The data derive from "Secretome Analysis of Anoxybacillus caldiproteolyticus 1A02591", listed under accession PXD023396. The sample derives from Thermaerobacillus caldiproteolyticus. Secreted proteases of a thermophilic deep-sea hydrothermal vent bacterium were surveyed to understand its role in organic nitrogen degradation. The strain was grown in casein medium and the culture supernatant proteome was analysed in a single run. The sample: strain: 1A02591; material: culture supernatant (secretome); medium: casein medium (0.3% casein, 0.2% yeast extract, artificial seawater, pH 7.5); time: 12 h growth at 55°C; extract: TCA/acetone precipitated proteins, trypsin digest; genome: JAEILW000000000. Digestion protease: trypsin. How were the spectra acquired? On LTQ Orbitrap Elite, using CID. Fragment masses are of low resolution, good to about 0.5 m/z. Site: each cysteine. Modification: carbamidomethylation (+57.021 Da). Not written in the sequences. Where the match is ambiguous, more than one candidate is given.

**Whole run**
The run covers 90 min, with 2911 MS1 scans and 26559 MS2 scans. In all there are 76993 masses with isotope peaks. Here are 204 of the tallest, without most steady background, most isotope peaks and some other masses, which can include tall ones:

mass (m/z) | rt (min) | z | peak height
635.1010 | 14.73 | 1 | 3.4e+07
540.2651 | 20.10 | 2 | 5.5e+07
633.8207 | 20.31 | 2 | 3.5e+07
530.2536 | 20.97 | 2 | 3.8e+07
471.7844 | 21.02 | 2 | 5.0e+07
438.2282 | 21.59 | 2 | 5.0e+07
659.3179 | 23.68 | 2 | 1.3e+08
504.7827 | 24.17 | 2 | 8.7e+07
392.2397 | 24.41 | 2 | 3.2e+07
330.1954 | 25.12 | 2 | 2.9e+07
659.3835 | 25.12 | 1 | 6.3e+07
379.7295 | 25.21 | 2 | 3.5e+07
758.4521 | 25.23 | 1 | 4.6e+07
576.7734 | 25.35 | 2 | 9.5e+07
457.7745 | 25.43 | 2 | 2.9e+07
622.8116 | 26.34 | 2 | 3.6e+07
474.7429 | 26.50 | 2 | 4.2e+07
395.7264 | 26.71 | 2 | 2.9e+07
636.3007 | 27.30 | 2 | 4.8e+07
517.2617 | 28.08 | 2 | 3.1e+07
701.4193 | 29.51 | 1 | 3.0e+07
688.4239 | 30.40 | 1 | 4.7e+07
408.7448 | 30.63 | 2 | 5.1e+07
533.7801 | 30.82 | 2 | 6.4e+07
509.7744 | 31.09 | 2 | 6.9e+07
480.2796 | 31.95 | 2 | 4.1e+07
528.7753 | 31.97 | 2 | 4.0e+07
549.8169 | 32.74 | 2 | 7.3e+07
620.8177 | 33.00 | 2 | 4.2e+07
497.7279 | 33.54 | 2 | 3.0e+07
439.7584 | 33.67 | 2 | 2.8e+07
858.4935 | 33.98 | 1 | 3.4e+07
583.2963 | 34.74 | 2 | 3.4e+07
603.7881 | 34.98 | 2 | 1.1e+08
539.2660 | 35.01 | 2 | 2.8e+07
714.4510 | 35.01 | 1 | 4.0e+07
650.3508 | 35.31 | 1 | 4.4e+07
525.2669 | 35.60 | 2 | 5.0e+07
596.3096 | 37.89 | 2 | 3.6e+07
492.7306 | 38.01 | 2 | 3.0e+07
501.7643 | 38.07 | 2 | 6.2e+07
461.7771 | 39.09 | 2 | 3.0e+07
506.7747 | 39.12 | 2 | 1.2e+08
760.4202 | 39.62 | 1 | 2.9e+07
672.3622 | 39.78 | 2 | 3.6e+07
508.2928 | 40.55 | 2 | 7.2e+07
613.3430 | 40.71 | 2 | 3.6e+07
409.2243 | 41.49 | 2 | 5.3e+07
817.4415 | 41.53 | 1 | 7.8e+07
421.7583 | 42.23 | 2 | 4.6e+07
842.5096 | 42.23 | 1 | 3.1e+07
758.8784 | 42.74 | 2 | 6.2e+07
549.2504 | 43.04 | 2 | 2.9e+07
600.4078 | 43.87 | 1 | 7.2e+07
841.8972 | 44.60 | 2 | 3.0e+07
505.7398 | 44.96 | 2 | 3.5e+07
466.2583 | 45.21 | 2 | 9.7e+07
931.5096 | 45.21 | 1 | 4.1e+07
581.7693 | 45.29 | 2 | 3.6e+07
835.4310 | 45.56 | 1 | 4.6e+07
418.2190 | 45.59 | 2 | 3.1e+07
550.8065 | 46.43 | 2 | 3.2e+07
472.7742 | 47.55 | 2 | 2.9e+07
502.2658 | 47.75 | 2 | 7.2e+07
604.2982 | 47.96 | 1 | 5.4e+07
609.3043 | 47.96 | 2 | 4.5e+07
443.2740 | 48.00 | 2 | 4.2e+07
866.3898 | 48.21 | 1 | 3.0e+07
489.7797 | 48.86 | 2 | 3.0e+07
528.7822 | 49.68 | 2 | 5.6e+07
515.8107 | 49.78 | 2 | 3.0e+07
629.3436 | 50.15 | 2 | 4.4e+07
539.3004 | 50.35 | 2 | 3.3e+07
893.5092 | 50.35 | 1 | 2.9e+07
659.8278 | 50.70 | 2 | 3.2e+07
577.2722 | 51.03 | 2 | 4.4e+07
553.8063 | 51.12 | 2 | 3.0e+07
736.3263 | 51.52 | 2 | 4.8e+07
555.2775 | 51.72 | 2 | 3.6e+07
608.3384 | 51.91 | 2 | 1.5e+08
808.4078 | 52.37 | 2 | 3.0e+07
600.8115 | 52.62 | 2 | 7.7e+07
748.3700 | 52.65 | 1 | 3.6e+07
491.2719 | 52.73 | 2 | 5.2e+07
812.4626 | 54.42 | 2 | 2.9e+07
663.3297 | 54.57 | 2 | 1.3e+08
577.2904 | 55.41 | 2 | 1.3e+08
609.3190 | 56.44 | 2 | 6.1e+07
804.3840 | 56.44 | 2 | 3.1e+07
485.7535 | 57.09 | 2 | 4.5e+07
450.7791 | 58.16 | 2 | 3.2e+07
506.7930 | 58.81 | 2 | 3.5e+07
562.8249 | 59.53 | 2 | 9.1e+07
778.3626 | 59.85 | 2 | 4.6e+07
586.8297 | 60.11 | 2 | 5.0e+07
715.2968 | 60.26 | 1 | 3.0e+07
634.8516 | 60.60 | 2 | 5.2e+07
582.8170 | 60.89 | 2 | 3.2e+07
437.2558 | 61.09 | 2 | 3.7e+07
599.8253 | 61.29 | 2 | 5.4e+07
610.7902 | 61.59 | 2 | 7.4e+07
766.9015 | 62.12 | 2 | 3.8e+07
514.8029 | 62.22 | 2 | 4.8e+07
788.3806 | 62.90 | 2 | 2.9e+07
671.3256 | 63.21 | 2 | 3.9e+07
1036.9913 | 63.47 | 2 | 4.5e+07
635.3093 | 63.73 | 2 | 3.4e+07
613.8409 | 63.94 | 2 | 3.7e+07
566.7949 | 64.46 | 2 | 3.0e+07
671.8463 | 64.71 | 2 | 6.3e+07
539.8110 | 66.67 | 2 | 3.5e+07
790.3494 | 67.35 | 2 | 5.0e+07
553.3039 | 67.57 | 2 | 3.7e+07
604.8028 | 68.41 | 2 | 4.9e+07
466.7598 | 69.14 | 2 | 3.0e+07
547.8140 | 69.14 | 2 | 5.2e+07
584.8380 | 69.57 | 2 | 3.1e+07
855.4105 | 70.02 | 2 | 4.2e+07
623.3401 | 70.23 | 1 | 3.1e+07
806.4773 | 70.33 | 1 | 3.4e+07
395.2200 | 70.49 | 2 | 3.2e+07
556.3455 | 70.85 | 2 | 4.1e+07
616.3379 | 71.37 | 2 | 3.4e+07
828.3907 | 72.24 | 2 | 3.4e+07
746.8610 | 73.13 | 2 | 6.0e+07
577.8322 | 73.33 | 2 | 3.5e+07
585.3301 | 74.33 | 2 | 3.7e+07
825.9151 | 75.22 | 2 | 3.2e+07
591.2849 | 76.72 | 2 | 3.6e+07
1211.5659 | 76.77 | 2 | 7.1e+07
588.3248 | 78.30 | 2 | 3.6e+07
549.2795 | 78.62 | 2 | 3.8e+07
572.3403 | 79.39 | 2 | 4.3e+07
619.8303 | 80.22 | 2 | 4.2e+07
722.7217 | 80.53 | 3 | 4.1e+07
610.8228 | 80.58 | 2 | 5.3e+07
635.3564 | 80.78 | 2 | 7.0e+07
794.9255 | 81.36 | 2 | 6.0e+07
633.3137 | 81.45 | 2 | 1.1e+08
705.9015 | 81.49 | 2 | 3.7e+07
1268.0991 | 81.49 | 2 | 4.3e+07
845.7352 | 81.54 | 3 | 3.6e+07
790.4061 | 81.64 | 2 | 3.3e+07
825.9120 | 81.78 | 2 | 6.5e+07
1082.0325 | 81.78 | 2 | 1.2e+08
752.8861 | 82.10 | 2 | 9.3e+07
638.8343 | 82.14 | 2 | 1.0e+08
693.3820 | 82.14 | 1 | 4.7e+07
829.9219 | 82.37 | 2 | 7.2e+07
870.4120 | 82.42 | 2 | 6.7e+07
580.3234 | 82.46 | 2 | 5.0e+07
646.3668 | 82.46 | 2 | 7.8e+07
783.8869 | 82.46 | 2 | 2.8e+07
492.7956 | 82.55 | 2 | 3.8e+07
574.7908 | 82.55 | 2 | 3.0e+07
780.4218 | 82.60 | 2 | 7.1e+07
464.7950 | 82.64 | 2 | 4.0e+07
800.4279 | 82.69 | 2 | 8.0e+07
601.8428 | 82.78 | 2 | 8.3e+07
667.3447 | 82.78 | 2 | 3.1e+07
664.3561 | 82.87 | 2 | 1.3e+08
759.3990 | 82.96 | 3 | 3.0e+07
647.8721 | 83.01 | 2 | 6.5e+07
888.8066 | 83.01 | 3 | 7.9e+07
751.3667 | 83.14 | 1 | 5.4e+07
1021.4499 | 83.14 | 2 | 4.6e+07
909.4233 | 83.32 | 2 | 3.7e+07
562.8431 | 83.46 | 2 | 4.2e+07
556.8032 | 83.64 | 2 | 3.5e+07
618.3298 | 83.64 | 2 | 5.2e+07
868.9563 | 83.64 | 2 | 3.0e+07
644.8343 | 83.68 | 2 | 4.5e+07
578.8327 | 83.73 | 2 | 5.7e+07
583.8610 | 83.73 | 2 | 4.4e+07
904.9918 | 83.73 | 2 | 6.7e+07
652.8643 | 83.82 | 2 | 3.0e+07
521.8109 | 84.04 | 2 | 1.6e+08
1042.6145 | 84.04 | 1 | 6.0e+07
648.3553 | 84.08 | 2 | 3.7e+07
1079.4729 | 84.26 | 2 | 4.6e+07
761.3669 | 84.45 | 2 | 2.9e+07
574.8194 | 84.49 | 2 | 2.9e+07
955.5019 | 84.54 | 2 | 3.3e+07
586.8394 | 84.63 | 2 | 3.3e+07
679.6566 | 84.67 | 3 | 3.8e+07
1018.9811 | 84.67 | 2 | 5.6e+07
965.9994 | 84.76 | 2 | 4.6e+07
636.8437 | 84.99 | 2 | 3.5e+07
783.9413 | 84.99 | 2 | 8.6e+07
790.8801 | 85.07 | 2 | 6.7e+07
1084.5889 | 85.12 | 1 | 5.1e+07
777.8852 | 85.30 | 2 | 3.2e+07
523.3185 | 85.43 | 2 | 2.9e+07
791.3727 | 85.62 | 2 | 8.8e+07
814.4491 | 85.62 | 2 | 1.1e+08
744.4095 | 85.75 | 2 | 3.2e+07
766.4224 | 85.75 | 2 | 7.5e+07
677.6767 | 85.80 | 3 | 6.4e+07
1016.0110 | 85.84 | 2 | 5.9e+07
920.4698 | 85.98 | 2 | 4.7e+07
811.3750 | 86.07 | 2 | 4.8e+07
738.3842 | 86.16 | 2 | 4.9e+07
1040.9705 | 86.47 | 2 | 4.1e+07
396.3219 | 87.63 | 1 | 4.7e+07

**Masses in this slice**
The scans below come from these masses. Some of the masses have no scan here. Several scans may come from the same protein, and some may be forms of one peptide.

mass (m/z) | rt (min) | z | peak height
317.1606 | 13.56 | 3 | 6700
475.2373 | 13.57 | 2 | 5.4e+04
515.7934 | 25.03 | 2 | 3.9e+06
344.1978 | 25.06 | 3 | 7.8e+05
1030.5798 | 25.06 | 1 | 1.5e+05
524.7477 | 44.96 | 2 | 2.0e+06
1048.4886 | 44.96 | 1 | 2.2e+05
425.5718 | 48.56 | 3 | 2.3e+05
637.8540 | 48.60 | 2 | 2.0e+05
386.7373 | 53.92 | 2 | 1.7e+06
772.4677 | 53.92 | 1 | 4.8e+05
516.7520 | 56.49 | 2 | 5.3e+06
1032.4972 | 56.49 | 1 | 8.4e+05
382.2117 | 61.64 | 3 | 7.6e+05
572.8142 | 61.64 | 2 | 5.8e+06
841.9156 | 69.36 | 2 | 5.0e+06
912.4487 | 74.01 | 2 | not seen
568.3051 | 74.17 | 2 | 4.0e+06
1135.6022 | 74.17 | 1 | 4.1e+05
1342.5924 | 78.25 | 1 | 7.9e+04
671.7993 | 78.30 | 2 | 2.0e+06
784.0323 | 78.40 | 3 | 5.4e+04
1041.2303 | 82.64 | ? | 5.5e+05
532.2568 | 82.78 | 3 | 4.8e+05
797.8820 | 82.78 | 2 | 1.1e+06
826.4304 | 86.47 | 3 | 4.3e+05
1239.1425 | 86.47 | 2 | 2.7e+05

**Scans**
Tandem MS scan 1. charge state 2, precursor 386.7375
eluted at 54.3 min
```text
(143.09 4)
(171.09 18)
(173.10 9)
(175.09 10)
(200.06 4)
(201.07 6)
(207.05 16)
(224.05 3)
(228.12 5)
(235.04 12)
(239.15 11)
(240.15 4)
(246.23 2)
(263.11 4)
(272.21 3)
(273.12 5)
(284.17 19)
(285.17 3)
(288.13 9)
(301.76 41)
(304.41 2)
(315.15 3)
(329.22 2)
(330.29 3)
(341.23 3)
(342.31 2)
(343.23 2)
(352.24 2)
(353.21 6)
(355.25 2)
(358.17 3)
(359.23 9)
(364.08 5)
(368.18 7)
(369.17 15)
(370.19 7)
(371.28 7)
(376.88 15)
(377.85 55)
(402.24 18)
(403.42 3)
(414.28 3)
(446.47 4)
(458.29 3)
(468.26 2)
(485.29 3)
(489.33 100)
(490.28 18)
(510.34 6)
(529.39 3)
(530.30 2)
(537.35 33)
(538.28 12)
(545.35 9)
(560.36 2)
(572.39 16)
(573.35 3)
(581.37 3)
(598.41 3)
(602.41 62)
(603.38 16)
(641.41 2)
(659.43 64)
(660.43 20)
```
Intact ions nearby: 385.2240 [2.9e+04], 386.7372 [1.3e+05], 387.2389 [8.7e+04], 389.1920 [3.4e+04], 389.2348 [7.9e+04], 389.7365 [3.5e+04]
Match: LGLSNIR (99%)
From: Phosphopentomutase (deoB, A0A7W0BYD9, Thermaerobacillus caldiproteolyticus)
Marked peaks: 143.09: a2, 171.09: b2, 175.09: y1, 284.17: b3, 288.13: y2, 301.76: y5^2, 353.21: b4-H2O, 371.28: b4, 377.85: precursor-H2O^2, 402.24: y3, 403.42: y3+i, 468.26: b5-NH3, 485.29: b5, 489.33: y4, 490.28: y4+i, 581.37: b6-NH3, 598.41: b6, 602.41: y5, 603.38: y5+i, 641.41: y6-H2O, 659.43: y6, 660.43: y6+i

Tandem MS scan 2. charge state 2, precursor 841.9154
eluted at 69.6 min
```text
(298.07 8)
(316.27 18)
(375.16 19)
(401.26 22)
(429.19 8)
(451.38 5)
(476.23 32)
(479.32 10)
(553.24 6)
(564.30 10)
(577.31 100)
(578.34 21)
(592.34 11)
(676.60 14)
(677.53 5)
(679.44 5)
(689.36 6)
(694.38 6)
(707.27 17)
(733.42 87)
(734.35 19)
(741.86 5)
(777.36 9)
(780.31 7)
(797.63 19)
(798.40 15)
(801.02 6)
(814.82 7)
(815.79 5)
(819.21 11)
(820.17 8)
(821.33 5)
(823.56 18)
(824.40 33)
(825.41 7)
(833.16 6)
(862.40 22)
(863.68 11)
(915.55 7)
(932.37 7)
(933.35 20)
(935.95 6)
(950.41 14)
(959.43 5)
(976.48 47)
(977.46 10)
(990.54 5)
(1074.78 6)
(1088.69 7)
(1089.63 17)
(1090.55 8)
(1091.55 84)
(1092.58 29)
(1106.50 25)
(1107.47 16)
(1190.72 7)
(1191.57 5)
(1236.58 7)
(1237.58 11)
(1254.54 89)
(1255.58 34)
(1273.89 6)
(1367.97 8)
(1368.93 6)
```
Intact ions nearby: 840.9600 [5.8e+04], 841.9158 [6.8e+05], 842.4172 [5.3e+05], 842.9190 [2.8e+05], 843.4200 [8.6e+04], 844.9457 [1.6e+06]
Match: ISDIYDNEGVTTSLR (99%)
From: Phosphopentomutase (deoB, A0A7W0BYD9, Thermaerobacillus caldiproteolyticus)
Marked peaks: 298.07: b3-H2O, 316.27: b3, 375.16: y3, 401.26: a4, 429.19: b4, 476.23: y4, 564.30: a5, 577.31: y5, 578.34: y5+i, 592.34: b5, 679.44: a6, 689.36: b6-H2O, 707.27: b6, 733.42: y7, 734.35: y7+i, 741.86: y13^2, 821.33: b7, 862.40: y8, 932.37: b8-H2O, 933.35: b8-NH3, 950.41: b8, 959.43: y9-NH3, 976.48: y9, 977.46: y9+i, 1091.55: y10, 1092.58: y10+i, 1106.50: b10, 1107.47: b10+i, 1236.58: y11-H2O, 1237.58: y11-NH3, 1254.54: y11, 1255.58: y11+i

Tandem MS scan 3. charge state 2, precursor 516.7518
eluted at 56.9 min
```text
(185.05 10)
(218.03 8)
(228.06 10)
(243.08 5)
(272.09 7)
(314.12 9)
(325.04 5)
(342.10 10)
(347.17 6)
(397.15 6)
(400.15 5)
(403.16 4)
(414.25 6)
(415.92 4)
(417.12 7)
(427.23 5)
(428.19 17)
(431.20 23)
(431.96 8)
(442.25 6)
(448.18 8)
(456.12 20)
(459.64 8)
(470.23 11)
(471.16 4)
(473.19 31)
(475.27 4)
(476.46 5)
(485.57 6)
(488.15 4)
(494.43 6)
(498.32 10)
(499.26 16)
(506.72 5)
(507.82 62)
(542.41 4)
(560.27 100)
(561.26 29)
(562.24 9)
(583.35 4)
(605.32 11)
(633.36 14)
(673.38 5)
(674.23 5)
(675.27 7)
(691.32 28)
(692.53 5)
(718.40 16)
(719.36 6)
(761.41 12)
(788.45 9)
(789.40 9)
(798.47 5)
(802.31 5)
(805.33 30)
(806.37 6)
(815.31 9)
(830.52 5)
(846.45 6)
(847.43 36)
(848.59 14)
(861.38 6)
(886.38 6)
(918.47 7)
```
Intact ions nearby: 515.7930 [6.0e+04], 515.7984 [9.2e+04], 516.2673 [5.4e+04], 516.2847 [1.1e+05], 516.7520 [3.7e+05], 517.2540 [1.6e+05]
Match: GGLNMPNMAK (99%)
From: Phosphopentomutase (deoB, A0A7W0BYD9, Thermaerobacillus caldiproteolyticus)
Marked peaks: 218.03: y2, 228.06: b3, 314.12: a4, 325.04: b4-NH3, 342.10: b4, 403.16: y7^2, 456.12: b5-NH3, 459.64: y8^2, 473.19: b5, 507.82: precursor-H2O^2, 560.27: y5, 561.26: y5+i, 674.23: y6-NH3, 691.32: y6, 805.33: y7, 806.37: y7+i, 815.31: b8, 886.38: b9, 918.47: y8

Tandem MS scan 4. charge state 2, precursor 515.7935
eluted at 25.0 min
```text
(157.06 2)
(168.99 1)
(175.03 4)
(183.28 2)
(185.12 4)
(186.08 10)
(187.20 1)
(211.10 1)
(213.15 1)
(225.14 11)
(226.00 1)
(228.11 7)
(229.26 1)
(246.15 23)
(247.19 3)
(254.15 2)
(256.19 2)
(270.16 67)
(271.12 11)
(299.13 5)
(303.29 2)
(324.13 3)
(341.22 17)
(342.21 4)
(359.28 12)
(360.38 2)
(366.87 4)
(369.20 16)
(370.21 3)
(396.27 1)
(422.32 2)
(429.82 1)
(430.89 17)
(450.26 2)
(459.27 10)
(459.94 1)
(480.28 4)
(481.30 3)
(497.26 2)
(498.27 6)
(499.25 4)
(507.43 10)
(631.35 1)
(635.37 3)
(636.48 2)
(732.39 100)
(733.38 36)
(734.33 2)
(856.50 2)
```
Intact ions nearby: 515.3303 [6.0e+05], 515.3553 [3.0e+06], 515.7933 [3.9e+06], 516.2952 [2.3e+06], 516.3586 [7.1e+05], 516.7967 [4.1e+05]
Match: IGKPGQFQR (99%)
From: Phosphopentomutase (deoB, A0A7W0BYD9, Thermaerobacillus caldiproteolyticus)
Marked peaks: 157.06: y1-H2O, 175.03: y1, 299.13: b3, 366.87: y6^2, 430.89: y7^2, 459.27: y8^2, 635.37: y5, 732.39: y6, 733.38: y6+i, 856.50: b8

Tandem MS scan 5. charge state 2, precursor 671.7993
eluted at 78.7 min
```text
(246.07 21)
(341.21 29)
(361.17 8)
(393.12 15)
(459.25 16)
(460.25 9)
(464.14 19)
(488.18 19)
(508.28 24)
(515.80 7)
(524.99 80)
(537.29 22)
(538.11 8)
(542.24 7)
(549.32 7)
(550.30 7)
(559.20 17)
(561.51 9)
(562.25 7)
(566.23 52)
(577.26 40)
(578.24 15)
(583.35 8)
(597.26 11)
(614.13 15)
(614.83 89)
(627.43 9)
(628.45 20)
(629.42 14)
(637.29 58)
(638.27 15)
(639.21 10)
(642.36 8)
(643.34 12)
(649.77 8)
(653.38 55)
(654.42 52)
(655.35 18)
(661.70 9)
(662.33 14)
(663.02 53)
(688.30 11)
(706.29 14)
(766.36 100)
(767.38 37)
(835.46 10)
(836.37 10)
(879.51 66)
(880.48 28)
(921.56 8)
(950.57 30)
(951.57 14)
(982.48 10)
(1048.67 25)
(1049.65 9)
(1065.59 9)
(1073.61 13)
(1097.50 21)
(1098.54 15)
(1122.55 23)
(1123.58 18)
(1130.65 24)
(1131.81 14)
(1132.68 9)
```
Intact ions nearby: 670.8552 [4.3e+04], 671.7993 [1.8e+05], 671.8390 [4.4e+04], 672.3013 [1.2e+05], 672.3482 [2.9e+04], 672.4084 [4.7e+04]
Match: GYGDALEEFDAR (99%)
From: Phosphopentomutase (deoB, A0A7W0BYD9, Thermaerobacillus caldiproteolyticus)
Marked peaks: 246.07: y2, 361.17: y3, 393.12: b4, 464.14: b5, 508.28: y4, 549.32: a6, 559.20: b6-H2O, 562.25: y10^2, 577.26: b6, 578.24: b6+i, 637.29: y5, 638.27: y5+i, 643.34: y11^2, 663.02: precursor-H2O^2, 688.30: b7-H2O, 706.29: b7, 766.36: y6, 767.38: y6+i, 835.46: b8, 879.51: y7, 880.48: y7+i, 950.57: y8, 951.57: y8+i, 982.48: b9, 1065.59: y9, 1097.50: b10, 1098.54: b10+i, 1122.55: y10, 1123.58: y10+i

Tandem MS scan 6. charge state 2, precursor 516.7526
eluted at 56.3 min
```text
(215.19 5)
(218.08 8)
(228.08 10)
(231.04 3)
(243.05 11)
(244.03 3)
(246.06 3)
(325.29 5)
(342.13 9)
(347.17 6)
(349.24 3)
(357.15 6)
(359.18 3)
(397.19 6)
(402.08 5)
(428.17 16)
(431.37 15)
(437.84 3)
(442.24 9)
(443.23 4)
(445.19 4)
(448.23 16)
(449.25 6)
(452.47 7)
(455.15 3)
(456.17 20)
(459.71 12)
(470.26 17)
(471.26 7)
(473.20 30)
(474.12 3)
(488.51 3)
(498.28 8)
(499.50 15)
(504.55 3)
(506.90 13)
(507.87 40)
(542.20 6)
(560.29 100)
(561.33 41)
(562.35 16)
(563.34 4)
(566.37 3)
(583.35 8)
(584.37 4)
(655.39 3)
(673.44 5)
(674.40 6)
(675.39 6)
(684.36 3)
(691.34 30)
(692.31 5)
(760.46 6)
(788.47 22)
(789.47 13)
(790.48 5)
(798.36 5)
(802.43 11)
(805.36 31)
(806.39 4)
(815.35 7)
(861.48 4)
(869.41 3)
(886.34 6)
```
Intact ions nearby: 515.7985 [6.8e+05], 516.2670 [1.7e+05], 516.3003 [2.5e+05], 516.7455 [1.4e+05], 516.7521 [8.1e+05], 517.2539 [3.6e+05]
Same precursor as scan 3. Shared peaks include scan 3's b5, b8, b9, y2, y5, y6, y7 and y8^2.
Match: GGLNMPNMAK (99%)
From: Phosphopentomutase (deoB, A0A7W0BYD9, Thermaerobacillus caldiproteolyticus)
Marked peaks: 218.08: y2, 228.08: b3, 342.13: b4, 349.24: y3, 455.15: b5-H2O, 456.17: b5-NH3, 459.71: y8^2, 473.20: b5, 474.12: b5+i, 507.87: precursor-H2O^2, 560.29: y5, 561.33: y5+i, 684.36: b7, 691.34: y6, 692.31: y6+i, 798.36: b8-NH3, 805.36: y7, 806.39: y7+i, 815.35: b8, 869.41: b9-NH3, 886.34: b9

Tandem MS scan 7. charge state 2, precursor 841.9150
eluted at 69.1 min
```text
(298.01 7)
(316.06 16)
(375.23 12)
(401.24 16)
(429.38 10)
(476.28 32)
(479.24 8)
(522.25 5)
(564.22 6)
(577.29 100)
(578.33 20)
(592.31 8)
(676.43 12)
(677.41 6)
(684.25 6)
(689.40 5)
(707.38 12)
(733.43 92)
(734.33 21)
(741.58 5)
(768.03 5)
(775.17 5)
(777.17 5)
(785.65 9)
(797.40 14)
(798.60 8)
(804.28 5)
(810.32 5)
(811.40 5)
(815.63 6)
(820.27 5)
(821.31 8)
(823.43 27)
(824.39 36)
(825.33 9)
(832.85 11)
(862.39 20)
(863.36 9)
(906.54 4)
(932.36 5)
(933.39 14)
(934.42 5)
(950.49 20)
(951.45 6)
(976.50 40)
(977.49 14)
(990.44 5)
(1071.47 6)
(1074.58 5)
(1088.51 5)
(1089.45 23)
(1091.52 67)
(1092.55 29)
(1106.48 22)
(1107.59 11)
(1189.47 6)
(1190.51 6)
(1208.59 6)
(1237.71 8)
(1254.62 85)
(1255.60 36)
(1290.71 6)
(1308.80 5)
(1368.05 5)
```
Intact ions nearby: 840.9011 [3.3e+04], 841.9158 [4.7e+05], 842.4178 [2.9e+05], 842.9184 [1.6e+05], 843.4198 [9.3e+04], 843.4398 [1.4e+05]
The same precursor as scan 2. Recurring here: scan 2's y3, y4, y5, y7, y8, y9, y10 and y11.
Match: ISDIYDNEGVTTSLR (99%)
From: Phosphopentomutase (deoB, A0A7W0BYD9, Thermaerobacillus caldiproteolyticus)
Marked peaks: 298.01: b3-H2O, 316.06: b3, 375.23: y3, 401.24: a4, 429.38: b4, 476.28: y4, 564.22: a5, 577.29: y5, 578.33: y5+i, 592.31: b5, 676.43: y6, 677.41: y6+i, 684.25: y12^2, 689.40: b6-H2O, 707.38: b6, 733.43: y7, 734.33: y7+i, 785.65: y14^2, 804.28: b7-NH3, 821.31: b7, 832.85: precursor-H2O^2, 862.39: y8, 863.36: y8+i, 932.36: b8-H2O, 933.39: b8-NH3, 934.42: b8-NH3+i, 950.49: b8, 951.45: b8+i, 976.50: y9, 977.49: y9+i, 990.44: b9-NH3, 1074.58: y10-NH3, 1088.51: b10-H2O, 1089.45: b10-NH3, 1091.52: y10, 1092.55: y10+i, 1106.48: b10, 1107.59: b10+i, 1189.47: b11-H2O, 1254.62: y11, 1255.60: y11+i, 1290.71: b12-H2O

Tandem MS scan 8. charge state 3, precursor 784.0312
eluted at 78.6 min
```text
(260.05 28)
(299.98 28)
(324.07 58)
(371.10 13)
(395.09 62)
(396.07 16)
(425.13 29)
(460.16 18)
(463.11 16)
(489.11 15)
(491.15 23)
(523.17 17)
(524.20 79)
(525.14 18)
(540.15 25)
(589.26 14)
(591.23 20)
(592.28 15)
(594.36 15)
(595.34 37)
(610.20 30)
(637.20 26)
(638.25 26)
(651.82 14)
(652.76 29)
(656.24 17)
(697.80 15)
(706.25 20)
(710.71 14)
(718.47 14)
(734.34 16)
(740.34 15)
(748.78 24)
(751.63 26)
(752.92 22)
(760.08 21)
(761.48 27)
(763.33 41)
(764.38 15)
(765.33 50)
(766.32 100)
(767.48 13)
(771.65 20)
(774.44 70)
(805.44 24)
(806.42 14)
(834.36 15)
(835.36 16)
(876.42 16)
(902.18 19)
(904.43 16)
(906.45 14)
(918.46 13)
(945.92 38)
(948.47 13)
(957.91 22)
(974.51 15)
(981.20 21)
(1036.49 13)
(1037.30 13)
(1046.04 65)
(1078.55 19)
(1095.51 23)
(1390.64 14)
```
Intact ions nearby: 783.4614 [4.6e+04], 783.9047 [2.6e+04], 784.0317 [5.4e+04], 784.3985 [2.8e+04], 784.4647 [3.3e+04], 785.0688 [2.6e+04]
Match: MQEASAGKDTMTGHWEIMGLR with an M+1 precursor (65%)
From: Phosphopentomutase (deoB, A0A7W0BYD9, Thermaerobacillus caldiproteolyticus), if the peptide is right
Marked peaks: 260.05: b2, 371.10: b3-H2O, 460.16: b4, 589.26: y5, 718.47: y6, 740.34: y20^3, 902.18: y16^2, 904.43: y7, 918.46: b9, 945.92: y17^2, 981.20: y18^2

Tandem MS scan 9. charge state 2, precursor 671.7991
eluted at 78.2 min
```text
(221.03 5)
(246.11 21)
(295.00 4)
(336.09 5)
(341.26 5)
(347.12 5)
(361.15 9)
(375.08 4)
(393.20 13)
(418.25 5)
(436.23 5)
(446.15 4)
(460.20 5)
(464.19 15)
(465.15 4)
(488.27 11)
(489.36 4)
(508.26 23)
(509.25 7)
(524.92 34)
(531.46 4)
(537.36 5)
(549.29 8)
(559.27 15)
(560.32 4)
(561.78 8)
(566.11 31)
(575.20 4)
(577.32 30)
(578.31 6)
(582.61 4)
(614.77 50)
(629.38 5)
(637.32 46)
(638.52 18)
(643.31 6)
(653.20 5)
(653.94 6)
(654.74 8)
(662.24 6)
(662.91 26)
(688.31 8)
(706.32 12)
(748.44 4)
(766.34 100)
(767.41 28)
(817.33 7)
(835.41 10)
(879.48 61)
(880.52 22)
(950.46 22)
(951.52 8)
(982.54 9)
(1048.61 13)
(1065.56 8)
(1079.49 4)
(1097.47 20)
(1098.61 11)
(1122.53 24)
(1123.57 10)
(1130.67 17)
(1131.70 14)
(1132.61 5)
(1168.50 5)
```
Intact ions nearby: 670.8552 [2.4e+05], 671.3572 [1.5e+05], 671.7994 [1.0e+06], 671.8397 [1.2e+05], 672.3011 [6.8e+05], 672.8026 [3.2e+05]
The same precursor as scan 5. Recurring here: scan 5's y5, y6, y7, y8, y9, y10, y10^2 and y11^2.
Match: GYGDALEEFDAR (99%)
From: Phosphopentomutase (deoB, A0A7W0BYD9, Thermaerobacillus caldiproteolyticus)
Marked peaks: 221.03: b2, 246.11: y2, 361.15: y3, 375.08: b4-H2O, 393.20: b4, 436.23: a5, 446.15: b5-H2O, 464.19: b5, 465.15: b5+i, 508.26: y4, 509.25: y4+i, 549.29: a6, 559.27: b6-H2O, 560.32: b6-H2O+i, 561.78: y10^2, 577.32: b6, 578.31: b6+i, 637.32: y5, 643.31: y11^2, 662.91: precursor-H2O^2, 688.31: b7-H2O, 706.32: b7, 748.44: y6-H2O, 766.34: y6, 767.41: y6+i, 817.33: b8-H2O, 835.41: b8, 879.48: y7, 880.52: y7+i, 950.46: y8, 951.52: y8+i, 982.54: b9, 1065.56: y9, 1079.49: b10-H2O, 1097.47: b10, 1098.61: b10+i, 1122.53: y10, 1123.57: y10+i, 1168.50: b11

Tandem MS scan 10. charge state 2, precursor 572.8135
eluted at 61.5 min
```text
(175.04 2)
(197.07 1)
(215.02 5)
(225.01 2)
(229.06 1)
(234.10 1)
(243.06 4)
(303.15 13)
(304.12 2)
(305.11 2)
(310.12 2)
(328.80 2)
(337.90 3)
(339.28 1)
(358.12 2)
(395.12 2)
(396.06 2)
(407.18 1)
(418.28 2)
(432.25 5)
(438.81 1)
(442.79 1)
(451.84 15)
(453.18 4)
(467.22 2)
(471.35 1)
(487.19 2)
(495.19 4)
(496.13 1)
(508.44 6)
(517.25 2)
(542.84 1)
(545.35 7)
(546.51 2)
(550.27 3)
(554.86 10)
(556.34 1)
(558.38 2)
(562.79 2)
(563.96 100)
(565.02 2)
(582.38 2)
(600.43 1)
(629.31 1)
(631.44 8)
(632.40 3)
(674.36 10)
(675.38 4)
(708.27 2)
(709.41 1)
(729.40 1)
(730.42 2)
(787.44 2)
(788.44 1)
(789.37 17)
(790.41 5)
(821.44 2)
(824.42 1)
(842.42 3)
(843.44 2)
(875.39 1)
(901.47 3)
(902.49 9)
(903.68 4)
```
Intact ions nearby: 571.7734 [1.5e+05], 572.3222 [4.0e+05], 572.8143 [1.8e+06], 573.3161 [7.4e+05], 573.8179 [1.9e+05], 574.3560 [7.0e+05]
Match: ELIDELEKR (99%)
From: Phosphopentomutase (deoB, A0A7W0BYD9, Thermaerobacillus caldiproteolyticus)
Marked peaks: 243.06: b2, 303.15: y2, 432.25: y3, 451.84: y7^2, 453.18: b4-H2O, 508.44: y8^2, 545.35: y4, 546.51: y4+i, 563.96: precursor-H2O^2, 674.36: y5, 675.38: y5+i, 789.37: y6, 790.41: y6+i, 842.42: b7, 843.44: b7+i, 902.49: y7, 903.68: y7+i

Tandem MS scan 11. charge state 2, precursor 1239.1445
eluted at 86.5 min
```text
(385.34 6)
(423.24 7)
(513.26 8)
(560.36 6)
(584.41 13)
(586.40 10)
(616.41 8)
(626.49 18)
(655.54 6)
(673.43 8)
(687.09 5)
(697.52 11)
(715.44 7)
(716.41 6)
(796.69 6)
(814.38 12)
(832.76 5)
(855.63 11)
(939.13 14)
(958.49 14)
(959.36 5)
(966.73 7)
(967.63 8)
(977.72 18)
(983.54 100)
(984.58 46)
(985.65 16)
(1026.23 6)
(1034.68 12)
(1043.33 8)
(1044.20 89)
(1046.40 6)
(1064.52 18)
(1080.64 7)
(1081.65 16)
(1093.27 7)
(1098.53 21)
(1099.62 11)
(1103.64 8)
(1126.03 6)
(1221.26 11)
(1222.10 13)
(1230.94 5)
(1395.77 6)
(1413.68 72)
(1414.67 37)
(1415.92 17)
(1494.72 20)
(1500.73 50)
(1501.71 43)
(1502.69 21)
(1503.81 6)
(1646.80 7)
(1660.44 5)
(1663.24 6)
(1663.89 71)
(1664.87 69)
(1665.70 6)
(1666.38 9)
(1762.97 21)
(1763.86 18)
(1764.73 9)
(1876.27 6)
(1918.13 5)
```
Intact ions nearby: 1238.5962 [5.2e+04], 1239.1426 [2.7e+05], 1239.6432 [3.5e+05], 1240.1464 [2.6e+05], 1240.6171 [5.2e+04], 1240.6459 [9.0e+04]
Match: EYVPLLVYSPSMN(deam)GGNELPIRK (95%)
From: Phosphopentomutase (deoB, A0A7W0BYD9, Thermaerobacillus caldiproteolyticus)
Marked peaks: 513.26: y4, 584.41: b5-H2O, 626.49: y5, 697.52: b6-H2O, 715.44: b6, 814.38: b7, 977.72: b8, 983.54: y9, 984.58: y9+i, 1034.68: y19-H2O^2, 1046.40: b9-H2O, 1064.52: b9, 1080.64: y10-H2O, 1081.65: y10-NH3, 1093.27: y20^2, 1098.53: y10, 1099.62: y10+i, 1395.77: y13-H2O, 1413.68: y13, 1414.67: y13+i, 1494.72: b13, 1500.73: y14, 1501.71: y14+i, 1646.80: y15-NH3, 1663.89: y15, 1664.87: y15+i, 1762.97: y16, 1763.86: y16+i

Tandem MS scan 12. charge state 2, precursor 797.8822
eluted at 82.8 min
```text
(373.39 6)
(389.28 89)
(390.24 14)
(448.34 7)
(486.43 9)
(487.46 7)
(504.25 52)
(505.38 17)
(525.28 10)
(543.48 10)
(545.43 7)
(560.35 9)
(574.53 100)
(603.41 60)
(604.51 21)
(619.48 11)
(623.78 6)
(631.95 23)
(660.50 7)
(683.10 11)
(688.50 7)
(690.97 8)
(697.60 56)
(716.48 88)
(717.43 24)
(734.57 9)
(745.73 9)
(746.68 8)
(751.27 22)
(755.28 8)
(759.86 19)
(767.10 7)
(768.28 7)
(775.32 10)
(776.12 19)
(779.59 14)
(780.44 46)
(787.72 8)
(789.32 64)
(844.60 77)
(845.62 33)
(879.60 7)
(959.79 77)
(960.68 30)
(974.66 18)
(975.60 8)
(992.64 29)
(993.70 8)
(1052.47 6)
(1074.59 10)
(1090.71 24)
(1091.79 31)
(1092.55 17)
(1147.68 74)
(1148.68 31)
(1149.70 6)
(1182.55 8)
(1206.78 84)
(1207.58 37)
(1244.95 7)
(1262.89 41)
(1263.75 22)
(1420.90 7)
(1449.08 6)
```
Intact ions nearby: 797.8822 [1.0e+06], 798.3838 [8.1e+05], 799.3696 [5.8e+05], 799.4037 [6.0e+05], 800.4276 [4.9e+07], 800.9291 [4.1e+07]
Match: SNMDGMDKLVDTLR (99%)
From: Phosphopentomutase (deoB, A0A7W0BYD9, Thermaerobacillus caldiproteolyticus)
Marked peaks: 389.28: y3, 390.24: y3+i, 448.34: b4, 486.43: y4-H2O, 504.25: y4, 574.53: y10^2, 603.41: y5, 604.51: y5+i, 631.95: y11^2, 688.50: y12-H2O^2, 697.60: y12^2, 716.48: y6, 717.43: y6+i, 751.27: b7, 789.32: precursor-H2O^2, 844.60: y7, 845.62: y7+i, 879.60: b8, 959.79: y8, 960.68: y8+i, 974.66: b9-H2O, 992.64: b9, 993.70: b9+i, 1074.59: b10-NH3, 1090.71: y9, 1091.79: b10, 1147.68: y10, 1148.68: y10+i, 1206.78: b11, 1207.58: b11+i, 1262.89: y11, 1263.75: y11+i, 1420.90: b13

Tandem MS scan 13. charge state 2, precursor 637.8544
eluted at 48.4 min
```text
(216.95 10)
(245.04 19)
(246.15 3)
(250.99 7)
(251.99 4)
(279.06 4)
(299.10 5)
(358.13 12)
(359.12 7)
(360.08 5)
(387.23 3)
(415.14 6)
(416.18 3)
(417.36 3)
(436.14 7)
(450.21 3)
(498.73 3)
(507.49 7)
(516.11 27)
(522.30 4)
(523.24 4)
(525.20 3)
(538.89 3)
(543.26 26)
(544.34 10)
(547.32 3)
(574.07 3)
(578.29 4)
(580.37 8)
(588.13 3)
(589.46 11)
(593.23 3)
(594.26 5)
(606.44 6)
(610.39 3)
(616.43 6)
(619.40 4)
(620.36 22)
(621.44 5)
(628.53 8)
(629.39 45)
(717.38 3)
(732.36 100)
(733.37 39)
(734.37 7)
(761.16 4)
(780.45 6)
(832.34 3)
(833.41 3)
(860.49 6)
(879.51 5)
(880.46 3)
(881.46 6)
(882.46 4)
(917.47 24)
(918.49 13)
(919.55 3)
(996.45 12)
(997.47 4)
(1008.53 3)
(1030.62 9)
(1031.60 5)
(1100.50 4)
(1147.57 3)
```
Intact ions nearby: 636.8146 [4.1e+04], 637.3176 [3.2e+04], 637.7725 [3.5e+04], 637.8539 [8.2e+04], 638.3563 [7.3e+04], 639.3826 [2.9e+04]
Compared with scan 4, this peptide measures about 244.12 Da heavier. Recurring here: scan 4's y6. Moved by the same mass: scan 4's b3 to 543.26 (b5 here), b8 to 1100.50 (b10 here).
Match: PFIGKPGQFQR (99%)
From: Phosphopentomutase (deoB, A0A7W0BYD9, Thermaerobacillus caldiproteolyticus)
Marked peaks: 245.04: b2, 358.13: b3, 387.23: a4, 415.14: b4, 450.21: y3, 516.11: y9^2, 525.20: b5-H2O, 543.26: b5, 544.34: b5+i, 578.29: y4, 589.46: y10^2, 628.53: precursor-H2O^2, 732.36: y6, 733.37: y6+i, 860.49: y7, 917.47: y8, 918.49: y8+i, 1030.62: y9, 1031.60: y9+i, 1100.50: b10

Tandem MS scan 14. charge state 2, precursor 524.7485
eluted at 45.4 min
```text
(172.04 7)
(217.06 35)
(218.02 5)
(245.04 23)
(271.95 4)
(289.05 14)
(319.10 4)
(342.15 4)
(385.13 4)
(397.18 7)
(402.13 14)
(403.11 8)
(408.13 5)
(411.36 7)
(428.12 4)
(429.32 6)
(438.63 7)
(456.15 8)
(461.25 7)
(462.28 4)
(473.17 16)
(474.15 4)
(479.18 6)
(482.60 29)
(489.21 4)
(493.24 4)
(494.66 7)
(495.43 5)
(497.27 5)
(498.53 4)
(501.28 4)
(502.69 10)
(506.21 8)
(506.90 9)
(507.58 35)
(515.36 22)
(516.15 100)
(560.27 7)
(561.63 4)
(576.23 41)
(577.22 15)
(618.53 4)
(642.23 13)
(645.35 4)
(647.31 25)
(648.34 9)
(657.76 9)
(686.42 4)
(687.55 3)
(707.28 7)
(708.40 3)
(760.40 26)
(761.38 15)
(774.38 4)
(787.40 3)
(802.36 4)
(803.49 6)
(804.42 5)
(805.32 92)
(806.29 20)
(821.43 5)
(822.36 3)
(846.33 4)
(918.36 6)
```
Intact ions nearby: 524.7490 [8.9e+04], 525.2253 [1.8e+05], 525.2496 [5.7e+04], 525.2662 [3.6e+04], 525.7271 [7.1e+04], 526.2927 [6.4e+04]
Relative to scan 6, the neutral mass is about 15.99 Da heavier. Shared peaks include that scan's b4 and b5. Moved by the same mass: scan 6's y5 to 576.23, y6 to 707.28, y7 to 821.43.
Match: GGLNMPNM(ox)AK (98%)
From: Phosphopentomutase (deoB, A0A7W0BYD9, Thermaerobacillus caldiproteolyticus)
Marked peaks: 289.05: y5^2, 342.15: b4, 456.15: b5-NH3, 461.25: y4-H2O, 473.17: b5, 474.15: b5+i, 479.18: y4, 516.15: precursor-H2O^2, 576.23: y5, 577.22: y5+i, 707.28: y6, 708.40: y6+i, 821.43: y7

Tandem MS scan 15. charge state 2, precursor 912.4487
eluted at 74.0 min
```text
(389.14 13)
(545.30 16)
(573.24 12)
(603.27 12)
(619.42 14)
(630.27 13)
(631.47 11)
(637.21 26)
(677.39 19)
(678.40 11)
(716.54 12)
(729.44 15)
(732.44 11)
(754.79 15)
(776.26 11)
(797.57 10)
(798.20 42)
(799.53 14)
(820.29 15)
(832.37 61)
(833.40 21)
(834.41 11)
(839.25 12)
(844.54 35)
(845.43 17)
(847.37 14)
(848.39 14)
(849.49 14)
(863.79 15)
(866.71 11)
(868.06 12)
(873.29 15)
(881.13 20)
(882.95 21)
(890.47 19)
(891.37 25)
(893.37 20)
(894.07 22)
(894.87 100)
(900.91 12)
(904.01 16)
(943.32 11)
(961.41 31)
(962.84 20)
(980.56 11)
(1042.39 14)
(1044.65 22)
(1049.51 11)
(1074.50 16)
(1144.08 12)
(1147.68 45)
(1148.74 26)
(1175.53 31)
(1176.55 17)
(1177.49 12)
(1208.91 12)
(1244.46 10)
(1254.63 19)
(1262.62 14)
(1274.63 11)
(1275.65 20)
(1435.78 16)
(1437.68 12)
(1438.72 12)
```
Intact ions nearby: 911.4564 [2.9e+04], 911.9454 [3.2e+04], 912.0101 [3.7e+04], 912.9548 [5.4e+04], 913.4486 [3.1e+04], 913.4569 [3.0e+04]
Relative to scan 12, this peptide measures about 229.13 Da heavier. Shared peaks include that scan's y3, y5, y6, y7, y10 and y11. Moved by the same mass: scan 12's b4 to 677.39 (b6 here), b7 to 980.56 (b9 here), b11 to 1435.78 (b13 here).
Match: TKSNMDGMDKLVDTLR (85%)
From: Phosphopentomutase (deoB, A0A7W0BYD9, Thermaerobacillus caldiproteolyticus)
Marked peaks: 389.14: y3, 545.30: b5-NH3, 603.27: y5, 677.39: b6, 678.40: b6+i, 716.54: y6, 798.20: y14^2, 844.54: y7, 845.43: y7+i, 847.37: b8-H2O, 980.56: b9, 1147.68: y10, 1148.74: y10+i, 1262.62: y11, 1435.78: b13

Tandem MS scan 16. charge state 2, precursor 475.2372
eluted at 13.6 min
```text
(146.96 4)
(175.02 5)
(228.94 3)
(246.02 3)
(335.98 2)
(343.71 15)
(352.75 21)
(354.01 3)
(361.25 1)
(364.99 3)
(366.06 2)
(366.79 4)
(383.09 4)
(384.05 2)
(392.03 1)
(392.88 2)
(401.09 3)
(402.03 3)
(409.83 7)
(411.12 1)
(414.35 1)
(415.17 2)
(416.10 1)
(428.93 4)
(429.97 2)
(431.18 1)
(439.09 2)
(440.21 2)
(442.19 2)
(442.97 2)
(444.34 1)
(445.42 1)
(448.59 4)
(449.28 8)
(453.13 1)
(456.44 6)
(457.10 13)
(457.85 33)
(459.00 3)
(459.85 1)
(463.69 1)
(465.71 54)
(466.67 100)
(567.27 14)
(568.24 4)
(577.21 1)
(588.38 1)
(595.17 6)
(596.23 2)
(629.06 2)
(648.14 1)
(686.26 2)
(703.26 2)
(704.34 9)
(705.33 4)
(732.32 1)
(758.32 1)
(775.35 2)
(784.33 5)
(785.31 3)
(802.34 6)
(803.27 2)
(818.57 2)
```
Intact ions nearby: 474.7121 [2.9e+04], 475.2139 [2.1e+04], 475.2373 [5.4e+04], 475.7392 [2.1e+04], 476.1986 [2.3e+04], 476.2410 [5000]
Match: MNHTYKR (98%)
From: Phosphopentomutase (deoB, A0A7W0BYD9, Thermaerobacillus caldiproteolyticus)
Marked peaks: 175.02: y1, 228.94: b2-NH3, 246.02: b2, 343.71: y5-H2O^2, 352.75: y5^2, 364.99: b3-H2O, 383.09: b3, 409.83: y6^2, 449.28: y3-NH3, 466.67: precursor-H2O^2, 567.27: y4, 568.24: y4+i, 704.34: y5, 705.33: y5+i

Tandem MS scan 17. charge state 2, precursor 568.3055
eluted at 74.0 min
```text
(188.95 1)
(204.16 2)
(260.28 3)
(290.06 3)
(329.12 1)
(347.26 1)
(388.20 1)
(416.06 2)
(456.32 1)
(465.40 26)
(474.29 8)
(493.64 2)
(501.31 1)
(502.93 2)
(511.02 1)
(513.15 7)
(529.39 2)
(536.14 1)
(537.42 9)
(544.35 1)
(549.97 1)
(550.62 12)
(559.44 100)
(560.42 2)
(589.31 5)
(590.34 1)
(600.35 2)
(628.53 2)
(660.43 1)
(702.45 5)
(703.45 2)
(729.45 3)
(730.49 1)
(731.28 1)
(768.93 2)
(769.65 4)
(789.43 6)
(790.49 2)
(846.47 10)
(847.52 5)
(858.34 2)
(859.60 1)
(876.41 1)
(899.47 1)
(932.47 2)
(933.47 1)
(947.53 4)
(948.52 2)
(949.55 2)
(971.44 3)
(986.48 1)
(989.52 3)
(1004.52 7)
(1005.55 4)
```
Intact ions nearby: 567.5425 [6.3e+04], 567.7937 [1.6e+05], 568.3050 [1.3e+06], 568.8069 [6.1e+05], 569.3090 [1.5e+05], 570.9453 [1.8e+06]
Match: DAGYEVIAIGK (99%)
From: Phosphopentomutase (deoB, A0A7W0BYD9, Thermaerobacillus caldiproteolyticus)
Marked peaks: 559.44: precursor-H2O^2, 600.35: y6, 729.45: y7, 971.44: b10-H2O, 989.52: b10

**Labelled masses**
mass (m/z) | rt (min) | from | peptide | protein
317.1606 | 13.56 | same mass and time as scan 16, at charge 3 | MNHTYKR | deoB
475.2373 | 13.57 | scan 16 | MNHTYKR | deoB
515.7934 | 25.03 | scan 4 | IGKPGQFQR | deoB
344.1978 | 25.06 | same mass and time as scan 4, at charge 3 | IGKPGQFQR | deoB
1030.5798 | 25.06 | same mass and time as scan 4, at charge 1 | IGKPGQFQR | deoB
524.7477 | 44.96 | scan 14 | GGLNMPNM(ox)AK | deoB
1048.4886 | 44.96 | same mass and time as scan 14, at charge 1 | GGLNMPNM(ox)AK | deoB
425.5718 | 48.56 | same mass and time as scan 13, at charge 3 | PFIGKPGQFQR | deoB
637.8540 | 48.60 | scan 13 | PFIGKPGQFQR | deoB
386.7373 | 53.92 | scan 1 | LGLSNIR | deoB
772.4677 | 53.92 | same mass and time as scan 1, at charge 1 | LGLSNIR | deoB
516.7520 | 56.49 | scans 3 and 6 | GGLNMPNMAK | deoB
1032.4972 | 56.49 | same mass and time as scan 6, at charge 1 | GGLNMPNMAK | deoB
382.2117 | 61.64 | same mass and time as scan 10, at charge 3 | ELIDELEKR | deoB
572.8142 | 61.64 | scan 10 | ELIDELEKR | deoB
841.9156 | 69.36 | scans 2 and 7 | ISDIYDNEGVTTSLR | deoB
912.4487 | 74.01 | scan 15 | TKSNMDGMDKLVDTLR | deoB
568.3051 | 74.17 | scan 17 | DAGYEVIAIGK | deoB
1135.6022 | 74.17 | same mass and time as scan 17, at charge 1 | DAGYEVIAIGK | deoB
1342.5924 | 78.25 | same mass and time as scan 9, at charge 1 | GYGDALEEFDAR | deoB
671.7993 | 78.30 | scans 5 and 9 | GYGDALEEFDAR | deoB
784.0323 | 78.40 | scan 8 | MQEASAGKDTMTGHWEIMGLR with an M+1 precursor (uncertain) | deoB, if the peptide is right
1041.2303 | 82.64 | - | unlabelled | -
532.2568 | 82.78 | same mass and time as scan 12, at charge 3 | SNMDGMDKLVDTLR | deoB
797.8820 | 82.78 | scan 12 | SNMDGMDKLVDTLR | deoB
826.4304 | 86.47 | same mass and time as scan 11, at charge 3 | EYVPLLVYSPSMN(deam)GGNELPIRK | deoB
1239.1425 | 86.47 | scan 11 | EYVPLLVYSPSMN(deam)GGNELPIRK | deoB

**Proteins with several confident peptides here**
- Scans 1, 2, 3, 4, 5, 6, 7, 9, 10, 11, 12, 13, 14, 15, 16 and 17: 12 peptides of Phosphopentomutase (deoB, A0A7W0BYD9, Thermaerobacillus caldiproteolyticus). These scans cover residues 1-7, 43-59, 112-120, 199-209, 231-272, 298-309 and 343-364 of its 393 residues. Scan 8 may belong here too.